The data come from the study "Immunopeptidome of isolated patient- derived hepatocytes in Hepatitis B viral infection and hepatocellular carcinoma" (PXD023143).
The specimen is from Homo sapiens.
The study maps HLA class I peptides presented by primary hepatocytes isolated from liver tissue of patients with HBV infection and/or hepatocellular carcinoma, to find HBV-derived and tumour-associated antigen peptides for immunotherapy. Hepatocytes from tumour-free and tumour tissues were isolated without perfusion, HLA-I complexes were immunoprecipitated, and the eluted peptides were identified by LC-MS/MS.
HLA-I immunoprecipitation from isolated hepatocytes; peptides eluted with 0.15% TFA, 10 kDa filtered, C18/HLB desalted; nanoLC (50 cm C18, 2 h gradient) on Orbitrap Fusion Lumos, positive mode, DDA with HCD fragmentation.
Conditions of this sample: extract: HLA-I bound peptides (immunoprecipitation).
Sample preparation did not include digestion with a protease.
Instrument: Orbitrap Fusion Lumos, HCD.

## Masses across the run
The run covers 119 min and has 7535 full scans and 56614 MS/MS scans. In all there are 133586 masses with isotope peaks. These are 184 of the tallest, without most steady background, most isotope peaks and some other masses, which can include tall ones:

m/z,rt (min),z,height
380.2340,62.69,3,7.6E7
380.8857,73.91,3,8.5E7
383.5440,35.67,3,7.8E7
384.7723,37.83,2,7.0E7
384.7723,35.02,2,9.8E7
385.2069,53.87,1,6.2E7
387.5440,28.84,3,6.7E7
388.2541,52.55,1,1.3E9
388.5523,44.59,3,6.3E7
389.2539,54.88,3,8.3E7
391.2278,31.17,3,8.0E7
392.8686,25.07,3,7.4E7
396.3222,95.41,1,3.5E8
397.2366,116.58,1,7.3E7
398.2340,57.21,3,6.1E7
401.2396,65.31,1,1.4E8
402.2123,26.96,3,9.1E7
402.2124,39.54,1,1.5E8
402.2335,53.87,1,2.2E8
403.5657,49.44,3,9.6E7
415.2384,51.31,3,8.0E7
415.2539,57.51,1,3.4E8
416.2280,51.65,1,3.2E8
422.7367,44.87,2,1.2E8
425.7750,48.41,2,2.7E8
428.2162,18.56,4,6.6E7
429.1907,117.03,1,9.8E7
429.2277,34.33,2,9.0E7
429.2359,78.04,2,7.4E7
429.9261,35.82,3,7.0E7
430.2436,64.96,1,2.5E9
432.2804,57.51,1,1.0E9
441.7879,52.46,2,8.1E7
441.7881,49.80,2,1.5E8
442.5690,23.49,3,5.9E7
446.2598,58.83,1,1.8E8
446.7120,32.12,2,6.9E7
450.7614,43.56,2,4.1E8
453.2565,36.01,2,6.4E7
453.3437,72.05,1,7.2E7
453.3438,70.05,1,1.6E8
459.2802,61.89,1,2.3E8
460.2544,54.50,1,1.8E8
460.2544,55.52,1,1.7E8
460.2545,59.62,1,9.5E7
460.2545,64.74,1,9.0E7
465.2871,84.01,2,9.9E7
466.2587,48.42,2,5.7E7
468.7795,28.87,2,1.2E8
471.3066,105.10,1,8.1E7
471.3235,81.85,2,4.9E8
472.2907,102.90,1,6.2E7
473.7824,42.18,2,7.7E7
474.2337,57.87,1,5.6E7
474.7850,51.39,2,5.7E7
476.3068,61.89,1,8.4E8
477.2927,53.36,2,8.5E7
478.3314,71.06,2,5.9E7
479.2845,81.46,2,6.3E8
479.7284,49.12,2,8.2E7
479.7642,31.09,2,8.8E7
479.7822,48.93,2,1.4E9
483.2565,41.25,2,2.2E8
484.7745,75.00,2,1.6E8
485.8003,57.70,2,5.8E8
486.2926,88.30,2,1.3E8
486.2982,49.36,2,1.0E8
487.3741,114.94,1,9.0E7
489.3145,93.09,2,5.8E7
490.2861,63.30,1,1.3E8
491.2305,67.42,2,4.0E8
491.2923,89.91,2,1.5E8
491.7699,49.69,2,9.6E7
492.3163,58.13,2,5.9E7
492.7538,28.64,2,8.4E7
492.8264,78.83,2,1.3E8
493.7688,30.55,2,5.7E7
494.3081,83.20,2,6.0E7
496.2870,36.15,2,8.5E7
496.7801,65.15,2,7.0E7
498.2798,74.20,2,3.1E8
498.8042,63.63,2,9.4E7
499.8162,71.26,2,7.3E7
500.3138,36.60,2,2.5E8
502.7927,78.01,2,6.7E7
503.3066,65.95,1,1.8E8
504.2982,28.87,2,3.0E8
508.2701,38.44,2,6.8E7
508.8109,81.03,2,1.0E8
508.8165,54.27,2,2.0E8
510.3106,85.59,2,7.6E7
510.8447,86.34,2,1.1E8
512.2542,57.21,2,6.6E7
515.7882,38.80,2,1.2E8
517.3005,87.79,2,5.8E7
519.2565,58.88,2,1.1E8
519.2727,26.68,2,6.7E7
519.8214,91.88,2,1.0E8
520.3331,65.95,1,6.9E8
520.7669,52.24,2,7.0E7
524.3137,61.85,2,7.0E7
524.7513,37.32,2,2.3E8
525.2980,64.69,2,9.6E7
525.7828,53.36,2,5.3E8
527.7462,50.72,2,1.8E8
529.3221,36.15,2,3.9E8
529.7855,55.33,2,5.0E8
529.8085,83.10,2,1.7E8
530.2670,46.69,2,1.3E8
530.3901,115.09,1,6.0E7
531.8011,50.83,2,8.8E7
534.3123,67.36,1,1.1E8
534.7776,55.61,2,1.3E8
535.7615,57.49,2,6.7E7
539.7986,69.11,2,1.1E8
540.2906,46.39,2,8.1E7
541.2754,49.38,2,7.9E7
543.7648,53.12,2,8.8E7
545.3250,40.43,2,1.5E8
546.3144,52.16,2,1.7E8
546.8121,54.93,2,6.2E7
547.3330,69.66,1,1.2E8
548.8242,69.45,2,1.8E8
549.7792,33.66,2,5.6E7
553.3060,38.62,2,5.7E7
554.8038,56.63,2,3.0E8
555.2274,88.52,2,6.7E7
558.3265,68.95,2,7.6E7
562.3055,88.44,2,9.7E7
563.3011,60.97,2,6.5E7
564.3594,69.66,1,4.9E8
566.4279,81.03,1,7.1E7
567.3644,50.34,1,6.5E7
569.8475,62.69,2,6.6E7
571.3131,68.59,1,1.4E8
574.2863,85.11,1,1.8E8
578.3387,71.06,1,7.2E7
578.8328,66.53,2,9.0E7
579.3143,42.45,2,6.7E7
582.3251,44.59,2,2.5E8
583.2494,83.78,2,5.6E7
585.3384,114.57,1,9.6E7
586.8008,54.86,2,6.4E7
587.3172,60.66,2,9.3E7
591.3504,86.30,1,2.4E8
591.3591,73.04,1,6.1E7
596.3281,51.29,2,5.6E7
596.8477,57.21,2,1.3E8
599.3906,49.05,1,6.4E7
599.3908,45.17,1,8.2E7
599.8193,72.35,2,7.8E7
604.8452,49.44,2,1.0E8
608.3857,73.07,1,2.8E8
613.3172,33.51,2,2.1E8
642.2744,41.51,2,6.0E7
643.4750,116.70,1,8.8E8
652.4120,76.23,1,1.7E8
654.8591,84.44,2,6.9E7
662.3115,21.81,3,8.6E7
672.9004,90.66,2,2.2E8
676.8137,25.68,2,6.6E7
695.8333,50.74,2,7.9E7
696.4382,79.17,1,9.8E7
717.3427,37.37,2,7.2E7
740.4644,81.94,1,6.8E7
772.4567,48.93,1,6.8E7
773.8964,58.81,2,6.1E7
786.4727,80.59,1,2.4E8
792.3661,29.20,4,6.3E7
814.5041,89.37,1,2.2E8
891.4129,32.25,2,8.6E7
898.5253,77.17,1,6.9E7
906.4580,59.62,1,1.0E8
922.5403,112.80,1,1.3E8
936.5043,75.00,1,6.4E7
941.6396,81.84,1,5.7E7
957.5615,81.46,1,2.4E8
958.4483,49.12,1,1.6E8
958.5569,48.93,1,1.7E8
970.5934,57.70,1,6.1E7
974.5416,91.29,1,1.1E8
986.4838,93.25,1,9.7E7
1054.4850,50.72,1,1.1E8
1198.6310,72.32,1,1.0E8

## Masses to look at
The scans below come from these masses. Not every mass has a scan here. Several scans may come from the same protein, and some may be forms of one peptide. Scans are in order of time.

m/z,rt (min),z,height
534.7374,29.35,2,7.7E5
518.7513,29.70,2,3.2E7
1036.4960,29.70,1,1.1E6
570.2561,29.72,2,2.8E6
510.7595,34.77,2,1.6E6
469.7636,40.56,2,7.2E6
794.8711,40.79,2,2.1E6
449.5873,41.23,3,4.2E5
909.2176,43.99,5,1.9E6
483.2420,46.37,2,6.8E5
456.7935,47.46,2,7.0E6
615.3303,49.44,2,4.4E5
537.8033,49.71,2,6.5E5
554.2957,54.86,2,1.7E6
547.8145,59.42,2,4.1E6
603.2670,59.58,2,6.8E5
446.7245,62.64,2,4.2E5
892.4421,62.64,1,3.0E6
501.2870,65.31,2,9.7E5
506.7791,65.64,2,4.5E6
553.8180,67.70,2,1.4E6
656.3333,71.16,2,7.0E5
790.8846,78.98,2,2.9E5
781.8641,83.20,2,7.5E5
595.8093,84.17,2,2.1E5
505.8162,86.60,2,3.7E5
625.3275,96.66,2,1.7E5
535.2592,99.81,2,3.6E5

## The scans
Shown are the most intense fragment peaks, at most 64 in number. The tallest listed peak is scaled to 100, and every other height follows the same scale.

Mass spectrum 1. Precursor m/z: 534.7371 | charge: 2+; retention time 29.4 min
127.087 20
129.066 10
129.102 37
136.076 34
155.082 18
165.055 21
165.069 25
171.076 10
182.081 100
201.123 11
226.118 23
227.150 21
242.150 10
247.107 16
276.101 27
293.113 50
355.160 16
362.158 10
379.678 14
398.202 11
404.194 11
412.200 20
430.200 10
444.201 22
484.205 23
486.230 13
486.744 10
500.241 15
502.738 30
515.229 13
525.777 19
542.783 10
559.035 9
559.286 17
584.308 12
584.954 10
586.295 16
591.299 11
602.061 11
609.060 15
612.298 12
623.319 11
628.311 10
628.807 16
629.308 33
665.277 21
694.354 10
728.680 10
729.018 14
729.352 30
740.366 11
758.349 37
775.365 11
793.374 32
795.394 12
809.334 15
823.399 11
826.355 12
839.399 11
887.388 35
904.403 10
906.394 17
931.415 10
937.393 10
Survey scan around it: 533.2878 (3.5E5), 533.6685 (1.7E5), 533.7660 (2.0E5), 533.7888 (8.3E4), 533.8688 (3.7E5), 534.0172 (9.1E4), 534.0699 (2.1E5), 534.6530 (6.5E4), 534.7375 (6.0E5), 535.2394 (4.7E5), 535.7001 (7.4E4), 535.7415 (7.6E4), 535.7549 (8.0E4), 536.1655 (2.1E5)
Marked peaks:
y1+: 182.081
y5+: 665.277
y6+: 793.374
b2+: 276.101
b3+: 404.194
b5+: 629.308
b6+: 758.349
b6++: 379.678
b7+: 887.388
b7++: 444.201
y2-H2O+: 293.113
y6-H2O+: 775.365
y7-NH3+: 904.403
b6-CH4SO+: 694.354
b7-CH4SO+: 823.399
precursor-CH4SO++: 502.738
internal-PQE: 355.160
internal-PQEE: 484.205
immonium Y: 136.076
Possible identities:
1. M(+15.99)QKPQEEY, fairly high, 85%
2. other, very low, 15%

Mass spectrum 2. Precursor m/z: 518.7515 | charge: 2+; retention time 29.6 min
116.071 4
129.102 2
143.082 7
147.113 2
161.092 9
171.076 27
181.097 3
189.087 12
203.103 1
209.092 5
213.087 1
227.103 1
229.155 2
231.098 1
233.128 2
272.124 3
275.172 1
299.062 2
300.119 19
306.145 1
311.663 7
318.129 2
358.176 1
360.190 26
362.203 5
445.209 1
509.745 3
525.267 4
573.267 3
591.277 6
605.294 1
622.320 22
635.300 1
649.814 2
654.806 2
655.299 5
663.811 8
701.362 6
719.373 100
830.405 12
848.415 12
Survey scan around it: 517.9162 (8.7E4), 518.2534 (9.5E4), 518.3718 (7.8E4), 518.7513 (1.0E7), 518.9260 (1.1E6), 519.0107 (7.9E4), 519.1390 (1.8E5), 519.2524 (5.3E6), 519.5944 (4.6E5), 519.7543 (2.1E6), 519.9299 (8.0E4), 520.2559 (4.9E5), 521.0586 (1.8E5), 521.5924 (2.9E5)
Marked peaks:
y1+: 147.113
y2+: 275.172
y3+: 362.203
y4+: 525.267
y5+: 622.320
y5++: 311.663
y6+: 719.373
y6++: 360.190
y7+: 848.415
b2+: 189.087
b3+: 318.129
y1-H2O+: 129.102
y5-NH3+: 605.294
y6-H2O+: 701.362
y7-H2O+: 830.405
b2-H2O+: 171.076
b3-H2O+: 300.119
a2+: 161.092
precursor-H2O++: 509.745
internal-TE-CO: 203.103
internal-EP-H2O: 209.092
internal-TE-H2O: 213.087
internal-EP: 227.103
internal-TE: 231.098
internal-PPY: 358.176
internal-PPYS: 445.209
internal-PPYSQ: 573.267
Possible identities:
1. STEPPYSQK, high, 99%

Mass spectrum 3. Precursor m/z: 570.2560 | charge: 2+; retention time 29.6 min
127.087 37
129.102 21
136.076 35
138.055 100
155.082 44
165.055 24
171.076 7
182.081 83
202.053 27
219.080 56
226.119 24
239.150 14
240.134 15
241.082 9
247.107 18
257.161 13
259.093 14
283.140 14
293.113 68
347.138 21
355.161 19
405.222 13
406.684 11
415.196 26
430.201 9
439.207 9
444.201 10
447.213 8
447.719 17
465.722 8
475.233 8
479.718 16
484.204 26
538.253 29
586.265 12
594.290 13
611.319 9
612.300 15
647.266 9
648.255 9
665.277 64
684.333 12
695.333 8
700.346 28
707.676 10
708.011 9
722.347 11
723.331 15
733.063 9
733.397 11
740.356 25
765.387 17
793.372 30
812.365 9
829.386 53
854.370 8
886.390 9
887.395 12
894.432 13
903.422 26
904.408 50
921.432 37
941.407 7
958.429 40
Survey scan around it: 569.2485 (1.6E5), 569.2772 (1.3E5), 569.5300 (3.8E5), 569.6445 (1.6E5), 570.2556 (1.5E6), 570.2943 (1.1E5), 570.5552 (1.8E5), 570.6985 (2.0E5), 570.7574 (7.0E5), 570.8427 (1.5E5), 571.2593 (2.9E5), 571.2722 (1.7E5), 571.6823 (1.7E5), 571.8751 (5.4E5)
Against scan 1, the neutral mass is about 71.04 Da heavier. The peaks in common include that scan's y1+, y5+ and y6+. Moved by the same mass, divided by the ion's charge: scan 1's b2+ to 347.138 (b3+ here), b3+ to 475.233 (b4+ here), b5+ to 700.346 (b6+ here), b6+ to 829.386 (b7+ here), b6++ to 415.196 (b7++ here).
Marked peaks:
y1+: 182.081
y5+: 665.277
y6+: 793.372
y7+: 921.432
b2+: 219.080
b3+: 347.138
b4+: 475.233
b6+: 700.346
b7+: 829.386
b7++: 415.196
b8+: 958.429
b8++: 479.718
y2-H2O+: 293.113
y5-H2O+: 647.266
y5-NH3+: 648.255
y7-H2O+: 903.422
y7-NH3+: 904.408
b2-CH4SO+: 155.082
b3-CH4SO+: 283.140
b7-CH4SO+: 765.387
b7-NH3+: 812.365
b7-NH3++: 406.684
b8-CH4SO+: 894.432
b8-NH3+: 941.407
precursor-CH4SO++: 538.253
internal-PQ: 226.119
internal-EE-H2O: 241.082
internal-QK: 257.161
internal-EE: 259.093
internal-PQE: 355.161
internal-PQEE: 484.204
immonium Y: 136.076
Possible identities:
1. AM(+15.99)QKPQEEY, high, 99%

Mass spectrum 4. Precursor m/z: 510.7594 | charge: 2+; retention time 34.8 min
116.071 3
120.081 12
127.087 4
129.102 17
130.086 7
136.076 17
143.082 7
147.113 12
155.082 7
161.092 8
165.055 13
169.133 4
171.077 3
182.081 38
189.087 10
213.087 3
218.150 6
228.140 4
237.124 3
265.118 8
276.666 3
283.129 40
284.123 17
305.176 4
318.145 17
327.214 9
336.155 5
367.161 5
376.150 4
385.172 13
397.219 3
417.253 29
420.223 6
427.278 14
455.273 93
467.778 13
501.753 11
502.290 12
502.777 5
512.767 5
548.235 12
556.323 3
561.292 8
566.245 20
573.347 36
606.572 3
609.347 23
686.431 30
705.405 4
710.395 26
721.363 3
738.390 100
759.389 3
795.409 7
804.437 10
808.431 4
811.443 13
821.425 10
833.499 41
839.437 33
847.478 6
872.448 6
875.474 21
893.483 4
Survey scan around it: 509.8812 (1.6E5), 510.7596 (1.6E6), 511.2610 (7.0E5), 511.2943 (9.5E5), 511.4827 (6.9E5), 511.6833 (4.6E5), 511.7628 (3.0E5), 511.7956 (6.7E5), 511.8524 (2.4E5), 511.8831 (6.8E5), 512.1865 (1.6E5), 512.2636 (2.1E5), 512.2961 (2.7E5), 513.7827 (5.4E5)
Marked peaks:
y1+: 182.081
y2+: 283.129
y5+: 566.245
b3+: 327.214
b4+: 455.273
b4++: 228.140
b5++: 276.666
b6+: 609.347
b6++: 305.176
b7+: 738.390
b8+: 839.437
b8++: 420.223
y2-H2O+: 265.118
y5-H2O+: 548.235
b7-NH3+: 721.363
b8-H2O+: 821.425
a4+: 427.278
a7+: 710.395
a8+: 811.443
precursor-H2O++: 501.753
internal-PG-CO: 127.087
internal-PG: 155.082
internal-PGE: 284.123
internal-PGET: 385.172
immonium Y: 136.076
Possible identities:
1. RAVQPGETY, high, 99%

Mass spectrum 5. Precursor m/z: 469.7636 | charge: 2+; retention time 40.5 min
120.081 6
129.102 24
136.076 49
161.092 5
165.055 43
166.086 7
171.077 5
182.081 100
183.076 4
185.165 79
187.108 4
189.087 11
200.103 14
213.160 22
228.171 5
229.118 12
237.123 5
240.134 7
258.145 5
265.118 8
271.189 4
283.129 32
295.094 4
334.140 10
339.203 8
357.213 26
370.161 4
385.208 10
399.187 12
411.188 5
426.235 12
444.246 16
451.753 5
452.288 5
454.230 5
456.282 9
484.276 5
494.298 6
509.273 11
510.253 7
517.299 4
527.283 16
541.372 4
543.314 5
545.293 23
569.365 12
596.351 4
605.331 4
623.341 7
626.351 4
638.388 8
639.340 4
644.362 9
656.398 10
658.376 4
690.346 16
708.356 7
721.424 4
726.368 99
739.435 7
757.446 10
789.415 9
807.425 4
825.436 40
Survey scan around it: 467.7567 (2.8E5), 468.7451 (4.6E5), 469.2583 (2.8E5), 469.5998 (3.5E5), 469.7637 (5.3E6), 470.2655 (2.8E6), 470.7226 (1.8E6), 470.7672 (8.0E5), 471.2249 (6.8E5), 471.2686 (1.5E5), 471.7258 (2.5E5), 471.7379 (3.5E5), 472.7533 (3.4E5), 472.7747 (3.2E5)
Marked peaks:
y1+: 182.081
y2+: 283.129
y3+: 370.161
y6+: 726.368
y7+: 825.436
b2+: 213.160
b5+: 569.365
b6+: 656.398
b7+: 757.446
y2-H2O+: 265.118
y6-H2O+: 708.356
y7-H2O+: 807.425
b4-H2O+: 452.288
b6-H2O+: 638.388
b7-H2O+: 739.435
a2+: 185.165
a5+: 541.372
internal-ST-CO: 161.092
internal-ST-H2O: 171.077
internal-VS: 187.108
internal-ST: 189.087
internal-VK: 228.171
internal-EV: 229.118
internal-KE-H2O: 240.134
internal-KE: 258.145
internal-VKE-H2O: 339.203
internal-VKE: 357.213
internal-KEVS: 444.246
internal-VKEV: 456.282
immonium Y: 136.076
Possible identities:
1. IVKEVSTY, high, 99%

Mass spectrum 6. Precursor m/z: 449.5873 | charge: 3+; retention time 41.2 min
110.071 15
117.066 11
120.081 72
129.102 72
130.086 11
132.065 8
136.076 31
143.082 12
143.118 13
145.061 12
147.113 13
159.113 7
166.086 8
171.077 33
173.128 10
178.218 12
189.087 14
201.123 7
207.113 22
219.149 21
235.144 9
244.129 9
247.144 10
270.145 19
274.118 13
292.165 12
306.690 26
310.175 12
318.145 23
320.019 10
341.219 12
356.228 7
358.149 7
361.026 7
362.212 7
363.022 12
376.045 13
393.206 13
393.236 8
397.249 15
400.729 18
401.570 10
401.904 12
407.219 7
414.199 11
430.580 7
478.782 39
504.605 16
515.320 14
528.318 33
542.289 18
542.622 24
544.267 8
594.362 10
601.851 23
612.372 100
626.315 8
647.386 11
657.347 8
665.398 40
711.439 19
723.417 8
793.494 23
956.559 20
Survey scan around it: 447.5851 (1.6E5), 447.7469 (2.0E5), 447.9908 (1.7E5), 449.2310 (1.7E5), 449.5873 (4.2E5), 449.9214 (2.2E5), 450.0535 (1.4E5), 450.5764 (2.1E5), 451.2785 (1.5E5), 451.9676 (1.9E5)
Marked peaks:
y1+: 147.113
y2+: 310.175
y6+: 665.398
y7+: 793.494
y7++: 397.249
y8+: 956.559
y8++: 478.782
y9++: 528.318
y10++: 601.851
y10+++: 401.570
y11+++: 430.580
b2+: 145.061
y1-H2O+: 129.102
y1-NH3+: 130.086
y2-H2O+: 292.165
b3-H2O+: 274.118
a2+: 117.066
internal-GGKI: 356.228
immonium F: 120.081
immonium Y: 136.076
y10+++ isotope: 401.904
Possible identities:
1. GSFVYKGGKIYK, high, 99%

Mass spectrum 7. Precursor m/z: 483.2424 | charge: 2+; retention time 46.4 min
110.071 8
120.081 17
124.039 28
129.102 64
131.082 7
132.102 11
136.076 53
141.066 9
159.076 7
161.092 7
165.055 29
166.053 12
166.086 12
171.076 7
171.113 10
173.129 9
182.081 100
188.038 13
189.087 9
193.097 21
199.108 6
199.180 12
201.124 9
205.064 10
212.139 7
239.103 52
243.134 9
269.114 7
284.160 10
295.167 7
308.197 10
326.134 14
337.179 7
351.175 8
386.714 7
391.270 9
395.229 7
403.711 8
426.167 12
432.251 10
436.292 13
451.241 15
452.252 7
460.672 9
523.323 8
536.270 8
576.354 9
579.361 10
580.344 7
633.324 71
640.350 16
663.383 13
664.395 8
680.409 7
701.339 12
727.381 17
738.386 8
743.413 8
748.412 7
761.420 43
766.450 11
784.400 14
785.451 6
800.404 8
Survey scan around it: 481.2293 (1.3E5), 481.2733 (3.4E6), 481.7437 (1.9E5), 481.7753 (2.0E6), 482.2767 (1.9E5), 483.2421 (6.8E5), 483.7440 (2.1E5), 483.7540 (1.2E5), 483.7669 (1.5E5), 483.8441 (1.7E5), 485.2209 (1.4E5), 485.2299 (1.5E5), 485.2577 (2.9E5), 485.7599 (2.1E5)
Marked peaks:
y1+: 182.081
y2+: 239.103
y3+: 326.134
y5+: 536.270
y6+: 633.324
y7+: 761.420
b2+: 205.064
b6+: 640.350
b7+: 727.381
b8+: 784.400
y7-H2O+: 743.413
b2-CH4SO+: 141.066
b6-CH4SO+: 576.354
b7-CH4SO+: 663.383
precursor-CH4SO++: 451.241
internal-LS-CO: 173.129
internal-LS: 201.124
internal-PPL: 308.197
internal-PPLS: 395.229
internal-KPPL: 436.292
internal-PPLSG: 452.252
immonium Y: 136.076
Possible identities:
1. GM(+15.99)KPPLSGY, high, 99%

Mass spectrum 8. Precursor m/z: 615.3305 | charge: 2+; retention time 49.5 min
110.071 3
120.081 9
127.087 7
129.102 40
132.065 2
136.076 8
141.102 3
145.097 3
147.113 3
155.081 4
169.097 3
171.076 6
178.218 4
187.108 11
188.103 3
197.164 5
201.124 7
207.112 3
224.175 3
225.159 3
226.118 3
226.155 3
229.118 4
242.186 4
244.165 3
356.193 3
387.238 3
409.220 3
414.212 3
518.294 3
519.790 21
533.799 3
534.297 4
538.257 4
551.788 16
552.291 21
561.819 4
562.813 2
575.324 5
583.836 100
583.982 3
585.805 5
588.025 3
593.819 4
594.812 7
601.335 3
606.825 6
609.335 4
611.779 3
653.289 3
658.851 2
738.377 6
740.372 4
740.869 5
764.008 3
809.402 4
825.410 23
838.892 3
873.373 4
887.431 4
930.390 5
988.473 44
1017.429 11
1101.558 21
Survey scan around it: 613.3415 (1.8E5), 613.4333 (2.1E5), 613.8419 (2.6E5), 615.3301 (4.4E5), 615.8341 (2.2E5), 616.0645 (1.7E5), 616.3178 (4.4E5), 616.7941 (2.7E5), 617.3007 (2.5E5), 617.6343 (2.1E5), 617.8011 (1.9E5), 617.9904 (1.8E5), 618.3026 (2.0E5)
Marked peaks:
y3+: 409.220
y5+: 609.335
y6+: 738.377
y7+: 825.410
y8+: 988.473
y9+: 1101.558
b2+: 242.186
b2-H2O+: 224.175
b2-NH3+: 225.159
b3-H2O+: 387.238
immonium Y: 136.076
Possible identities:
1. KLYSESLARY, high, 99%

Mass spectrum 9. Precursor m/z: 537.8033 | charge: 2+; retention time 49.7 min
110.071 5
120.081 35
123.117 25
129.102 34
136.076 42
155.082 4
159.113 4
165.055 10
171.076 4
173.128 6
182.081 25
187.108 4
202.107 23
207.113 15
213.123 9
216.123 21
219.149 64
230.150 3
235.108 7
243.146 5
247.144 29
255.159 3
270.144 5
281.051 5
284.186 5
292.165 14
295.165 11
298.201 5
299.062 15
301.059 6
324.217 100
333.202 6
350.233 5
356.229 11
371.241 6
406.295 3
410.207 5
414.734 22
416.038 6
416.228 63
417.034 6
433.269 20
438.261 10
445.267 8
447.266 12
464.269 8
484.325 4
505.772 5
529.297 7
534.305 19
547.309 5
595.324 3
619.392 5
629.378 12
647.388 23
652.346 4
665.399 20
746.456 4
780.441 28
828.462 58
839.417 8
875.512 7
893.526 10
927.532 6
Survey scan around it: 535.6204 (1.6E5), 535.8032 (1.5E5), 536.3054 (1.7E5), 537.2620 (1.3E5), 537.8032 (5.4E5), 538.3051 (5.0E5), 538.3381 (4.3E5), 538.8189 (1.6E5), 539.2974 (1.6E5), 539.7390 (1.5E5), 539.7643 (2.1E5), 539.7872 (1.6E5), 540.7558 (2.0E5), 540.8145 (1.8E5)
Marked peaks:
y1+: 182.081
y2+: 295.165
y6+: 665.399
y6++: 333.202
y7+: 828.462
y7++: 414.734
y8+: 927.532
y8++: 464.269
b2+: 247.144
b3+: 410.207
b5+: 595.324
b6+: 652.346
b7+: 780.441
b8+: 893.526
b8++: 447.266
b8-H2O+: 875.512
b8-H2O++: 438.261
a2+: 219.149
internal-KGG: 243.146
internal-YK: 292.165
internal-GGKI: 356.229
internal-KGGK: 371.241
immonium F: 120.081
immonium Y: 136.076
Possible identities:
1. FVYKGGKIY, high, 99%

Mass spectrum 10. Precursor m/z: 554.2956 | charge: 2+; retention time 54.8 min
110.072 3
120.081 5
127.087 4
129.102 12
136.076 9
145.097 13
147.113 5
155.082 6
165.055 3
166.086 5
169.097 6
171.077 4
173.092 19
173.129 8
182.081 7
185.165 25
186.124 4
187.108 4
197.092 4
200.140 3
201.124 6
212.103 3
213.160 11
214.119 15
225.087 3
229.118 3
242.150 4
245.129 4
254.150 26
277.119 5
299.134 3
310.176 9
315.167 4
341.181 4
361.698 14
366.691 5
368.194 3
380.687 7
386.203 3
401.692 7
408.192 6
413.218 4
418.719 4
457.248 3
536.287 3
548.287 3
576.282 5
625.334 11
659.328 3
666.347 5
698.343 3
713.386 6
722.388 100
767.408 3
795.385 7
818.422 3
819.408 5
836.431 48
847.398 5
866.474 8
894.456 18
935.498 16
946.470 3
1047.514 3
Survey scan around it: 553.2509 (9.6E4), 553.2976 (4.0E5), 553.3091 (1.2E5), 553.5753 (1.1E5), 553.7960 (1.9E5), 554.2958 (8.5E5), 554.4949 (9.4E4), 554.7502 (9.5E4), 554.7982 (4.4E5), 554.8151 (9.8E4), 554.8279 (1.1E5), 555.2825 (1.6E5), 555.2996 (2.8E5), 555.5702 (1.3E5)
Marked peaks:
y1+: 147.113
y2+: 310.176
y3+: 457.248
y5+: 625.334
y6+: 722.388
y6++: 361.698
y7+: 836.431
y7++: 418.719
y8+: 935.498
b2+: 173.092
b4+: 386.203
y1-H2O+: 129.102
y7-NH3+: 819.408
b2-H2O+: 155.082
b3-H2O+: 254.150
b4-H2O+: 368.194
b6-H2O+: 536.287
a2+: 145.097
internal-PA: 169.097
internal-TV-CO: 173.129
internal-VN-CO: 186.124
internal-TV: 201.124
internal-NP: 212.103
internal-VN: 214.119
internal-PF: 245.129
internal-TVN: 315.167
internal-PFY: 408.192
internal-PAPF: 413.218
internal-PAPFY: 576.282
immonium F: 120.081
immonium Y: 136.076
Possible identities:
1. ATVNPAPFYK, high, 99%

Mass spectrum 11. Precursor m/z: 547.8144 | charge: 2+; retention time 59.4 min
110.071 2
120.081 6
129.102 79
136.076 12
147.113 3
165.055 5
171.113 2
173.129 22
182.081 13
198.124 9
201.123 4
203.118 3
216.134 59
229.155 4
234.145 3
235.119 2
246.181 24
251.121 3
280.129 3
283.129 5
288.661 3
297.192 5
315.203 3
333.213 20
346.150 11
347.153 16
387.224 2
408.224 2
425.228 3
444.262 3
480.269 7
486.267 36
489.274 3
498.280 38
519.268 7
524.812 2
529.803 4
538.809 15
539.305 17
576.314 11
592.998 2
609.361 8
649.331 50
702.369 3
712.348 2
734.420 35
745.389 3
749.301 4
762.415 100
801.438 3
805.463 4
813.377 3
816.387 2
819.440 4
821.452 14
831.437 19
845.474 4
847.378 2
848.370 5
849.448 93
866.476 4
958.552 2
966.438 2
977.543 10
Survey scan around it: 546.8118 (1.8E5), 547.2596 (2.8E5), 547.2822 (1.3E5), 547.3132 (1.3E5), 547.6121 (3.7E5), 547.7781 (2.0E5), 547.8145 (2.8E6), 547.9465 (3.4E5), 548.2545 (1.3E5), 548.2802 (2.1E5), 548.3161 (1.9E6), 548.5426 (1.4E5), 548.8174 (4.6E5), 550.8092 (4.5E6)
Marked peaks:
y2+: 246.181
y3+: 333.213
y5+: 609.361
b4+: 486.267
b5+: 649.331
b6+: 762.415
b7+: 849.448
b7++: 425.228
b8+: 977.543
b8++: 489.274
y2-NH3+: 229.155
y3-H2O+: 315.203
b6-NH3+: 745.389
b7-H2O+: 831.437
b8-H2O++: 480.269
a6+: 734.420
a7+: 821.452
precursor-H2O++: 538.809
precursor-NH3++: 539.305
internal-IS-CO: 173.129
internal-SK-H2O: 198.124
internal-IS: 201.123
internal-SK: 216.134
immonium Y: 136.076
Possible identities:
1. RLTDYISKV, high, 99%

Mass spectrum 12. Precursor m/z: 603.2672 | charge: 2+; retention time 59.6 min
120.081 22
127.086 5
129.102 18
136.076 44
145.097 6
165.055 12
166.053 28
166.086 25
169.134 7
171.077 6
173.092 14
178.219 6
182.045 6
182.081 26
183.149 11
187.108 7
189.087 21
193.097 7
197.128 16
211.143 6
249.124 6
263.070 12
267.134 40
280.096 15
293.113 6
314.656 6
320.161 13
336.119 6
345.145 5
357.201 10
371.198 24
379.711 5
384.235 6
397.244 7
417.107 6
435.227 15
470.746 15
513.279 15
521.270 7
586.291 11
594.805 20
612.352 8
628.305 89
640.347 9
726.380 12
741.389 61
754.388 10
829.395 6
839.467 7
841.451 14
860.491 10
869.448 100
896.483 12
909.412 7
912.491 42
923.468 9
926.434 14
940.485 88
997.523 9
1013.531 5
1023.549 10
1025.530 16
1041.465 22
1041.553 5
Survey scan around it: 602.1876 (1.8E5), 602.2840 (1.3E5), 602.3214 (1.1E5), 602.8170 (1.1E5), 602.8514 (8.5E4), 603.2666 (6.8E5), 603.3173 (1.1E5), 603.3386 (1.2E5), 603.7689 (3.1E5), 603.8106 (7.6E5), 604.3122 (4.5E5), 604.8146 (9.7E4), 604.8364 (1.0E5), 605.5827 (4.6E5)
Marked peaks:
y1+: 166.053
y2+: 280.096
b2+: 197.128
b4+: 397.244
b6+: 640.347
b7+: 754.388
b9+: 926.434
y2-NH3+: 263.070
b9-NH3+: 909.412
a2+: 169.134
a6+: 612.352
Possible identities:
1. VPISGWNGDNM(+15.99), fairly high, 90%
Probable second peptide in the scan: RLPETELGEY, 2+, precursor 603.80. Ions: y1+ 182.081, b6+ 726.380, b7+ 839.467, b8+ 896.483, b9+ 1025.530

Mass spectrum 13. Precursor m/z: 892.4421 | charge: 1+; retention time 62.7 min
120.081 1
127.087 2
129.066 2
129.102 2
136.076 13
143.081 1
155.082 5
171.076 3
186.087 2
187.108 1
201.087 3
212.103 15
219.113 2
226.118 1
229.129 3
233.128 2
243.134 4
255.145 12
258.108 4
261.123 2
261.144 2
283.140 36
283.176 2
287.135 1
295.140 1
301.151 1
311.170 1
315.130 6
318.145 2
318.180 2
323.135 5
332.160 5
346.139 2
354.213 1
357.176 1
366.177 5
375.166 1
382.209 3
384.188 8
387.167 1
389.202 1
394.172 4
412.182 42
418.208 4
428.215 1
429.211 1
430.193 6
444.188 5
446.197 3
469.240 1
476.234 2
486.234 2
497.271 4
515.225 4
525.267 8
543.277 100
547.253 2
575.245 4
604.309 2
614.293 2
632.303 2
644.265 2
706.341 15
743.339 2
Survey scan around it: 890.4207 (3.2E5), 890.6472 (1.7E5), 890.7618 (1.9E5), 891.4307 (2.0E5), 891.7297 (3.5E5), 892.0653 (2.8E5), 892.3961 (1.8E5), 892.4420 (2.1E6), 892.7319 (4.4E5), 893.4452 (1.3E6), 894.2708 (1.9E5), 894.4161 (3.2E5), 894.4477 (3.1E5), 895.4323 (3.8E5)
Marked peaks:
y2+: 261.144
y4+: 389.202
y6+: 543.277
y7+: 706.341
b2+: 187.108
b7+: 632.303
y2-H2O+: 243.134
y5-H2O+: 428.215
y6-H2O+: 525.267
b4-H2O+: 429.211
b5-H2O+: 486.234
b7-H2O+: 614.293
b8-H2O+: 743.339
a7+: 604.309
internal-GGA: 186.087
internal-PGG: 212.103
internal-GAE: 258.108
internal-PGGA: 283.140
internal-GGAE: 315.130
internal-YPG: 318.145
internal-YPGG: 375.166
internal-PGGAE: 412.182
immonium Y: 136.076
Possible identities:
1. VSYPGGAEL, high, 99%

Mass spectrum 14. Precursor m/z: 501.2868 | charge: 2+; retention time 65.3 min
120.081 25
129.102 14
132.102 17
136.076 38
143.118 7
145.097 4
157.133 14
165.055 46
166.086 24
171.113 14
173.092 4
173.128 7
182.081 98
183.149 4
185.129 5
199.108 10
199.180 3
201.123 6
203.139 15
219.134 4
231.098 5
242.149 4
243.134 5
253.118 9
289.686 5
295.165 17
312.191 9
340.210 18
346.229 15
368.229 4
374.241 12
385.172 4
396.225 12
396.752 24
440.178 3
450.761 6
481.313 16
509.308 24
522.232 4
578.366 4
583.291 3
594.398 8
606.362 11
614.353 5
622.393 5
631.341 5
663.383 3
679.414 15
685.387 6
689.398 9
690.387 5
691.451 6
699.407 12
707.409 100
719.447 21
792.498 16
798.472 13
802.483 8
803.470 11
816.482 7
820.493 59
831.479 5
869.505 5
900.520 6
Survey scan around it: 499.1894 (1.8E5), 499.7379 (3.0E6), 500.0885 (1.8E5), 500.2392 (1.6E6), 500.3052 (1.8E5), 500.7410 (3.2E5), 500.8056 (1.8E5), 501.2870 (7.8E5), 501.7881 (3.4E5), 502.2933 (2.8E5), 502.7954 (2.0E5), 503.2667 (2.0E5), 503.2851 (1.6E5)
Marked peaks:
y1+: 182.081
y2+: 295.165
b4+: 396.225
b5+: 509.308
b6+: 606.362
b7+: 707.409
b8+: 820.493
b7-H2O+: 689.398
b7-NH3+: 690.387
b8-H2O+: 802.483
b8-NH3+: 803.470
a2+: 183.149
a4+: 368.229
a5+: 481.313
a6+: 578.366
a7+: 679.414
a8+: 792.498
internal-PT-CO: 171.113
internal-PT: 199.108
internal-QL: 242.149
internal-LPT: 312.191
immonium Y: 136.076
Possible identities:
1. LPGQLPTLY, fairly high, 90%

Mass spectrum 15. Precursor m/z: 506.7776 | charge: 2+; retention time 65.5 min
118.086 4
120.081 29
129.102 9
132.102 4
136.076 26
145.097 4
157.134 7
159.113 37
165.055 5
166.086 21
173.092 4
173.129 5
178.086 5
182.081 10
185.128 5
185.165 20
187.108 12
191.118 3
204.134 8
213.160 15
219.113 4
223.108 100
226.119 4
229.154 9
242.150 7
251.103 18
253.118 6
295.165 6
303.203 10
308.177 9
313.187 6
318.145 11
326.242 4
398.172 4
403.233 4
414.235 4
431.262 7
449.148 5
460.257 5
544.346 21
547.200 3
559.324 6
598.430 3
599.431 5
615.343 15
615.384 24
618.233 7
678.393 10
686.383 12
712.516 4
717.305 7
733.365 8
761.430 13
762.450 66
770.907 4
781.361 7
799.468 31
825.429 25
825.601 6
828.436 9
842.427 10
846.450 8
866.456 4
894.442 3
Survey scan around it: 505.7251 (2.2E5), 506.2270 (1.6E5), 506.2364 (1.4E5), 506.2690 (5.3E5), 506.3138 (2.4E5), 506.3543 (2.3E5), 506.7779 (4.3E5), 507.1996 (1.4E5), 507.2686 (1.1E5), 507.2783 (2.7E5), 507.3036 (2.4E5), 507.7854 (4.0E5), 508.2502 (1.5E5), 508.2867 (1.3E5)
Marked peaks:
y2+: 204.134
y3+: 303.203
y4+: 431.262
y5+: 544.346
y6+: 615.384
y7+: 762.450
b2+: 251.103
b3+: 398.172
y1-H2O+: 129.102
y2-NH3+: 187.108
y4-NH3+: 414.235
a2+: 223.108
internal-AL-CO: 157.134
internal-AL: 185.128
internal-FA-CO: 191.118
internal-FA: 219.113
internal-LQ: 242.150
internal-ALQ: 313.187
internal-FALQ: 460.257
immonium F: 120.081
immonium Y: 136.076
Possible identities:
1. SYFALQVGK, high, 99%

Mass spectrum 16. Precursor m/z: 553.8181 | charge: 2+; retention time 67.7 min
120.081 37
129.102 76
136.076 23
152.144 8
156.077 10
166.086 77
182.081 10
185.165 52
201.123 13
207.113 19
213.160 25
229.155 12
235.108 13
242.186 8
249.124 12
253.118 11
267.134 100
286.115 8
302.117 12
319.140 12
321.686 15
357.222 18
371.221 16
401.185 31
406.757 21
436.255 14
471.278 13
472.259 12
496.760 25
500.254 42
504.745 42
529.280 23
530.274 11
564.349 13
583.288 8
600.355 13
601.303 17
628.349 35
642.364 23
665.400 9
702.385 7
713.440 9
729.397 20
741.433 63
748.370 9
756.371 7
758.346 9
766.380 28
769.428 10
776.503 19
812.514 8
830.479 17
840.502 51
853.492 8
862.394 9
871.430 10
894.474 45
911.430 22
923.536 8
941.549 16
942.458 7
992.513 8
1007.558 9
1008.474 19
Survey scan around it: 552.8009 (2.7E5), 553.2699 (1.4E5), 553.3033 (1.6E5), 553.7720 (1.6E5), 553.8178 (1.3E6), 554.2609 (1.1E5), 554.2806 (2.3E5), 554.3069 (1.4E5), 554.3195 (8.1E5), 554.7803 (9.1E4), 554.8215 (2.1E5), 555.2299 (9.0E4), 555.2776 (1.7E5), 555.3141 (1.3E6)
Marked peaks:
y1+: 166.086
y2+: 267.134
y7+: 766.380
y8+: 894.474
y9+: 1007.558
b2+: 213.160
b6+: 642.364
b6++: 321.686
b7+: 741.433
b7++: 371.221
b8+: 840.502
b9+: 941.549
b9++: 471.278
y2-H2O+: 249.124
y7-CH4SO+: 702.385
y7-H2O+: 748.370
y8-CH4SO+: 830.479
b8-CH4SO+: 776.503
b9-H2O+: 923.536
a2+: 185.165
a7+: 713.440
internal-VT: 201.123
internal-LK: 242.186
internal-PGM(+15.99): 302.117
internal-PGM(+15.99)V: 401.185
internal-PGM(+15.99)VV: 500.254
internal-PGM(+15.99)VVT: 601.303
immonium F: 120.081
Possible identities:
1. VLKPGM(+15.99)VVTF, high, 99%

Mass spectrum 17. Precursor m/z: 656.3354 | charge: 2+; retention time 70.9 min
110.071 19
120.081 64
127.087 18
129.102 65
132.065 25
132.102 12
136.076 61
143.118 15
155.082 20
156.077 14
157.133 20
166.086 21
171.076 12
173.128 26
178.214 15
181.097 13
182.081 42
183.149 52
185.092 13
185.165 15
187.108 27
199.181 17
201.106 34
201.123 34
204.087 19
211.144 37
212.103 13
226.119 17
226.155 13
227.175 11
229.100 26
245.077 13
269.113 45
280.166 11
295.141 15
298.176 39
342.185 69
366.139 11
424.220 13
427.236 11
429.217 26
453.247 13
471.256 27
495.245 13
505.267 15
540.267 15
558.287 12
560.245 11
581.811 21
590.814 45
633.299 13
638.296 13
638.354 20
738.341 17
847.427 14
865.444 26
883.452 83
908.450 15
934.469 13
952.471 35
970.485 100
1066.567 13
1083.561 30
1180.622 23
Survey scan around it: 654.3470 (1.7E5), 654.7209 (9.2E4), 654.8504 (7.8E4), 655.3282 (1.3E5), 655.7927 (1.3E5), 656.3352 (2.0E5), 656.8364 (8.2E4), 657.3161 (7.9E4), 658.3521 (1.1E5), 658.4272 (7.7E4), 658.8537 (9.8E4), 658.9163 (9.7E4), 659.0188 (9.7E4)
Marked peaks:
y1+: 132.102
y4+: 471.256
y5+: 558.287
y8+: 883.452
y9+: 970.485
y10+: 1083.561
y11+: 1180.622
y11++: 590.814
b2+: 229.100
b3+: 342.185
b4+: 429.217
b10++: 540.267
y4-H2O+: 453.247
y8-H2O+: 865.444
y9-H2O+: 952.471
y11-H2O++: 581.811
a2+: 201.106
internal-PIS-H2O: 280.166
internal-PIS: 298.176
immonium H: 110.071
Possible identities:
1. MPISPDLSHTTL, low, 50%
2. MPLSPDLSHTTL, low, 50%

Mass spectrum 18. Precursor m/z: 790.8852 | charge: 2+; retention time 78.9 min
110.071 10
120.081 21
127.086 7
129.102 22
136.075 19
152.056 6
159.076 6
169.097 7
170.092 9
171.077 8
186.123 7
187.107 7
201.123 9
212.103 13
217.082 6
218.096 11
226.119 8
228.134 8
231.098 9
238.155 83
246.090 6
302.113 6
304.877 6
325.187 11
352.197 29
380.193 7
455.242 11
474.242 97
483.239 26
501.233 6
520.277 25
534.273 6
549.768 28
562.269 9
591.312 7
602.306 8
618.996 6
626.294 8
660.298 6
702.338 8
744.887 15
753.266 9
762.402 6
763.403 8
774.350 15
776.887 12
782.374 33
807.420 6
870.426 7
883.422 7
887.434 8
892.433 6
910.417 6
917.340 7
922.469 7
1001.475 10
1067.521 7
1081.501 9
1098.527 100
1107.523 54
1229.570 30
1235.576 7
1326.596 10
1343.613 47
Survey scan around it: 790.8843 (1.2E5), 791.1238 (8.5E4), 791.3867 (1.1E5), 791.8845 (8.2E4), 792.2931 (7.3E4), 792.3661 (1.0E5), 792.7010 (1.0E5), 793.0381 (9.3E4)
Marked peaks: no assignments
Possible identities: no reliable match

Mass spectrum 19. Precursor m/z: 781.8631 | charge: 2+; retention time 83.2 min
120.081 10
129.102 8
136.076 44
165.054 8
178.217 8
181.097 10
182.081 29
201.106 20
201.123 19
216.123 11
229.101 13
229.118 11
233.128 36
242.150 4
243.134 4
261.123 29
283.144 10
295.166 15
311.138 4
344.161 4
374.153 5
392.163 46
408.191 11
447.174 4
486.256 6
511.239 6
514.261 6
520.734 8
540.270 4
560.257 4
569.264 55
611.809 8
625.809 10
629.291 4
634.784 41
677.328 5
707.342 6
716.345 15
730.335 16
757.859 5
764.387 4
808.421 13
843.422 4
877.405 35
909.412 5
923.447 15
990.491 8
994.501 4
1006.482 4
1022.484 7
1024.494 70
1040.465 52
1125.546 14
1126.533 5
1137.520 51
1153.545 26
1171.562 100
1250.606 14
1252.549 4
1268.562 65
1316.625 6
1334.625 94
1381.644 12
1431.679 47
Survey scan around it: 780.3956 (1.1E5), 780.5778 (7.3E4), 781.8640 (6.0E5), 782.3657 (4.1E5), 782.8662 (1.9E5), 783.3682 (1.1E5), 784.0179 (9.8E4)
Marked peaks:
y1+: 182.081
y2+: 295.166
y6+: 808.421
y7+: 923.447
y8+: 1024.494
y9+: 1171.562
y10+: 1334.625
y11+: 1431.679
y11++: 716.345
b2+: 229.101
b3+: 392.163
b8++: 520.734
b9+: 1153.545
b10+: 1268.562
b10++: 634.784
b11+: 1381.644
y8-H2O+: 1006.482
y10-H2O+: 1316.625
y11-H2O++: 707.342
b3-H2O+: 374.153
a2+: 201.106
a9+: 1125.546
internal-ID-CO: 201.123
internal-ID: 229.118
internal-PY-CO: 233.128
internal-EI: 243.134
internal-PY: 261.123
internal-YF-CO: 283.144
internal-YF: 311.138
internal-PYF: 408.191
internal-DREI: 514.261
immonium F: 120.081
immonium Y: 136.076
Possible identities:
1. MPYFTDREIDLY, high, 99%

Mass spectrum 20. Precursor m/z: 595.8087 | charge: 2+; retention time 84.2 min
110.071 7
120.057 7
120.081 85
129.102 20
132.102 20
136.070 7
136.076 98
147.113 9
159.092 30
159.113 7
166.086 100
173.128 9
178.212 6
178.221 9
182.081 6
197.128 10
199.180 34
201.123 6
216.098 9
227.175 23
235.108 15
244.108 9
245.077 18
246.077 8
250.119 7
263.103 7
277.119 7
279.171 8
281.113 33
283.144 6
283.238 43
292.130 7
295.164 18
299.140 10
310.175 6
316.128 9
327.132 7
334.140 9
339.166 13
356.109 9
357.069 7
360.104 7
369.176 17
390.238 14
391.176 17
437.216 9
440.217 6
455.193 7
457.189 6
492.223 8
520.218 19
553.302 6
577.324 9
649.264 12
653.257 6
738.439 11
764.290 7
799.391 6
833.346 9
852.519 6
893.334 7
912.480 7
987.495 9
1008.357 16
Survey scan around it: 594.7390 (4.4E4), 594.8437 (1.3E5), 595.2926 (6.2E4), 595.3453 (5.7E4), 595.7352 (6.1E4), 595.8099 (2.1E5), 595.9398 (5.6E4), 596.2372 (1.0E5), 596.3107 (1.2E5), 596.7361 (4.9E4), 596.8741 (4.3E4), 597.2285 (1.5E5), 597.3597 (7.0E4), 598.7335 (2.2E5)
Marked peaks:
y1+: 132.102
y2+: 295.164
b2+: 227.175
b3+: 390.238
b4+: 553.302
a2+: 199.180
internal-LYY: 440.217
internal-YYQ: 455.193
immonium Y: 136.076
Possible identities:
1. LLYYQTNYL, high, 98%

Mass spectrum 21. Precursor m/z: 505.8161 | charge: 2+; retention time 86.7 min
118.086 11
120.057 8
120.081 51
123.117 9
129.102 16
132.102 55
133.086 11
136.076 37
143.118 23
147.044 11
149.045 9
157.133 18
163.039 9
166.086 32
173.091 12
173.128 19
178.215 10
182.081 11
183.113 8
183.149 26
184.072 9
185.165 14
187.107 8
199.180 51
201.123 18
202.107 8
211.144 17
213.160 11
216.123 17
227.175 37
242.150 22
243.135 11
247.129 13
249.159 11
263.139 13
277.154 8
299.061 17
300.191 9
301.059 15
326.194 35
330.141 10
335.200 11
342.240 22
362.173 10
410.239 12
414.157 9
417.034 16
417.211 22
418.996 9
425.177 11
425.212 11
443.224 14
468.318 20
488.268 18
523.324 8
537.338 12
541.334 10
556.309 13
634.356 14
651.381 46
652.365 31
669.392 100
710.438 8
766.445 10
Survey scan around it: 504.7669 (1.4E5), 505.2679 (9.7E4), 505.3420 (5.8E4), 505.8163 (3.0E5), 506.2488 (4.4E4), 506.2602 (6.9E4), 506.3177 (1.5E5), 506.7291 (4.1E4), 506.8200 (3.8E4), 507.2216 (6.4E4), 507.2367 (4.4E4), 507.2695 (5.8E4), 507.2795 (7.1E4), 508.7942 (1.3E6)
Marked peaks:
y1+: 132.102
y3+: 342.240
b2+: 227.175
b4+: 468.318
b6+: 669.392
b7+: 766.445
b5-H2O+: 537.338
b6-H2O+: 651.381
b6-NH3+: 652.365
a2+: 199.180
internal-QSN: 330.141
internal-LQSN: 443.224
Possible identities:
1. IILQSNPLL, high, 98%

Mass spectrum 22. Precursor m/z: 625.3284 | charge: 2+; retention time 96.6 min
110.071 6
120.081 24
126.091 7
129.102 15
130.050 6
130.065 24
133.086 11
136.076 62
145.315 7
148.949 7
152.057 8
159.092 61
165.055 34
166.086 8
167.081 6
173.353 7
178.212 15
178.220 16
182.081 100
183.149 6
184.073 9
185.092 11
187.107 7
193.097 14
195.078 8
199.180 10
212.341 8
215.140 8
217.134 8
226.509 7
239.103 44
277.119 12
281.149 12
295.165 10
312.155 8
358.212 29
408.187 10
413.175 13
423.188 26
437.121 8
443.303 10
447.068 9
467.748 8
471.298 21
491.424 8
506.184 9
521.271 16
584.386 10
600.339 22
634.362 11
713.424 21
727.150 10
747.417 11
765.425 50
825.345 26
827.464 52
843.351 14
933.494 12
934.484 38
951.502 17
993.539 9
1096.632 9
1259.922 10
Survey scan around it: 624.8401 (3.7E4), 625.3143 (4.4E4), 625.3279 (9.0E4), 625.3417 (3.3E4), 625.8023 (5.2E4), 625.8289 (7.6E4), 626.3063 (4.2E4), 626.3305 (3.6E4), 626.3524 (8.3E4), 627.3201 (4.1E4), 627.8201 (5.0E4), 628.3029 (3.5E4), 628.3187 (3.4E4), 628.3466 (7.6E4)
Marked peaks:
y1+: 182.081
y2+: 239.103
y4+: 423.188
b3+: 358.212
b4+: 471.298
b5+: 584.386
b6+: 713.424
b7+: 827.464
b9-H2O+: 993.539
a2+: 183.149
a4+: 443.303
internal-PFLLE: 600.339
immonium F: 120.081
immonium Y: 136.076
Possible identities:
1. LPFLLENPSGY, high, 99%

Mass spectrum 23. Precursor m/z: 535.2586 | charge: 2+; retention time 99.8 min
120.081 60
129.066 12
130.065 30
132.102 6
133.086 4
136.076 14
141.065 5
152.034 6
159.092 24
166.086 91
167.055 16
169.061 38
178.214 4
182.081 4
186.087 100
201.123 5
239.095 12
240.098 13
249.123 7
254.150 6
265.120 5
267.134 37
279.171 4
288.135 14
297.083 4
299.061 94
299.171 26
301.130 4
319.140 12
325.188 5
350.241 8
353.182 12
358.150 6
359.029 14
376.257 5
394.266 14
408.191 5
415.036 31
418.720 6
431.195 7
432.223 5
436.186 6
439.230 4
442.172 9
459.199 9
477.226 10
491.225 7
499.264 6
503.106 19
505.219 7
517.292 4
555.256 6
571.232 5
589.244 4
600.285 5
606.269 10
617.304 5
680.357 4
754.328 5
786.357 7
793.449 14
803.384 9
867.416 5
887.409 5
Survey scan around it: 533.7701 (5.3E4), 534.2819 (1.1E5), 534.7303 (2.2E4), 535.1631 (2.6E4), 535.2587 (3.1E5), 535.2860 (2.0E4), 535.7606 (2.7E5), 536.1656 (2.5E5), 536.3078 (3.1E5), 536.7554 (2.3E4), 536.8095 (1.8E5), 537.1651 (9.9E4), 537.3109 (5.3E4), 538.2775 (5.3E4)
Marked peaks:
y1+: 166.086
y2+: 267.134
b2+: 186.087
b3+: 299.171
b6+: 617.304
b7+: 803.384
y2-H2O+: 249.123
y5-H2O+: 606.269
b2-NH3+: 169.061
b7-NH3+: 786.357
b8-NH3+: 887.409
internal-WT: 288.135
internal-NW: 301.130
internal-FGN: 319.140
internal-GNW: 358.150
internal-IFGN: 432.223
internal-GNWT: 459.199
internal-FGNW: 505.219
immonium F: 120.081
immonium W: 159.092
Possible identities:
1. GQIFGNWTF, high, 99%

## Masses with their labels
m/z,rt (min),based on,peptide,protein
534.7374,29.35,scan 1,M(+15.99)QKPQEEY,MYO1F
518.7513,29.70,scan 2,STEPPYSQK,EEF1A1 (or a close relative)
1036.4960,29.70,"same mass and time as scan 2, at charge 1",STEPPYSQK,EEF1A1 (or a close relative)
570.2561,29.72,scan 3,AM(+15.99)QKPQEEY,MYO1F
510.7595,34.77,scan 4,RAVQPGETY,F5
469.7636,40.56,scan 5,IVKEVSTY,EEF1A1 (or a close relative)
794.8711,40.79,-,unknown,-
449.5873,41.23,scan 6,GSFVYKGGKIYK,GDI2 (or a close relative)
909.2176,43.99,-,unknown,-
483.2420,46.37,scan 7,GM(+15.99)KPPLSGY,SPTY2D1
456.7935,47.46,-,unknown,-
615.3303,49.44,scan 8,KLYSESLARY,GDI2 (or a close relative)
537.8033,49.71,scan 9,FVYKGGKIY,GDI2 (or a close relative)
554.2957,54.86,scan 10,ATVNPAPFYK,MUC6
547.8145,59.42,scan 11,RLTDYISKV,ARL6IP5
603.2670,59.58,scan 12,VPISGWNGDNM(+15.99),EEF1A1 (or a close relative)
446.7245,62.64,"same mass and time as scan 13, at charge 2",VSYPGGAEL,MUC6
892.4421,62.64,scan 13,VSYPGGAEL,MUC6
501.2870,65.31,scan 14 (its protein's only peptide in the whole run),LPGQLPTLY,DNAH10 (rests on one peptide)
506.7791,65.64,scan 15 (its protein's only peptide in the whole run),SYFALQVGK,MGST2 (rests on one peptide)
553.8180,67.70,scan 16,VLKPGM(+15.99)VVTF,EEF1A1 (or a close relative)
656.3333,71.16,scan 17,MPISPDLSHTTL (I or L uncertain),F5
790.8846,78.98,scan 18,unknown,-
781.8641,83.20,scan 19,MPYFTDREIDLY,MYO1F
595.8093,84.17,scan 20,LLYYQTNYL,ARL6IP5 (or a close relative)
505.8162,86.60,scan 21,IILQSNPLL,MYO1F (or a close relative)
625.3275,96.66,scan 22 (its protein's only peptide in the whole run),LPFLLENPSGY,ALG3 (rests on one peptide)
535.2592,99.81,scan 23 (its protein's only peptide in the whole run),GQIFGNWTF,ATP11A (rests on one peptide)

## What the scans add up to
- Scans 1, 3, 19 and 21: 4 peptides of Unconventional myosin-If (MYO1F, O00160). These scans cover residues 63-74, 143-151 and 372-380 of its 1098 residues. 1 of the peptides could also come from a close relative.
- Scans 2, 5, 12 and 16: 4 peptides of Elongation factor 1-alpha 1 (EEF1A1, P68104). These scans cover residues 157-165, 170-177, 191-201 and 271-280 of its 462 residues. Each could also come from a close relative.
- Scans 4 and 17: 2 peptides of Coagulation factor V (F5, P12259). These scans cover residues 473-481 and 1229-1240 of its 2224 residues.
- Scans 6, 8 and 9: 3 peptides of Rab GDP dissociation inhibitor beta (GDI2, P50395). These scans cover residues 107-118 and 210-219 of its 445 residues. Each could also come from a close relative.
- Scans 10 and 13: 2 peptides of Mucin-6 (MUC6, Q6W4X9). These scans cover residues 607-616 and 834-842 of its 2439 residues.
- Scans 11 and 20: 2 peptides of PRA1 family protein 3 (ARL6IP5, O75915). These scans cover residues 40-48 and 178-186 of its 188 residues. 1 of the peptides could also come from a close relative.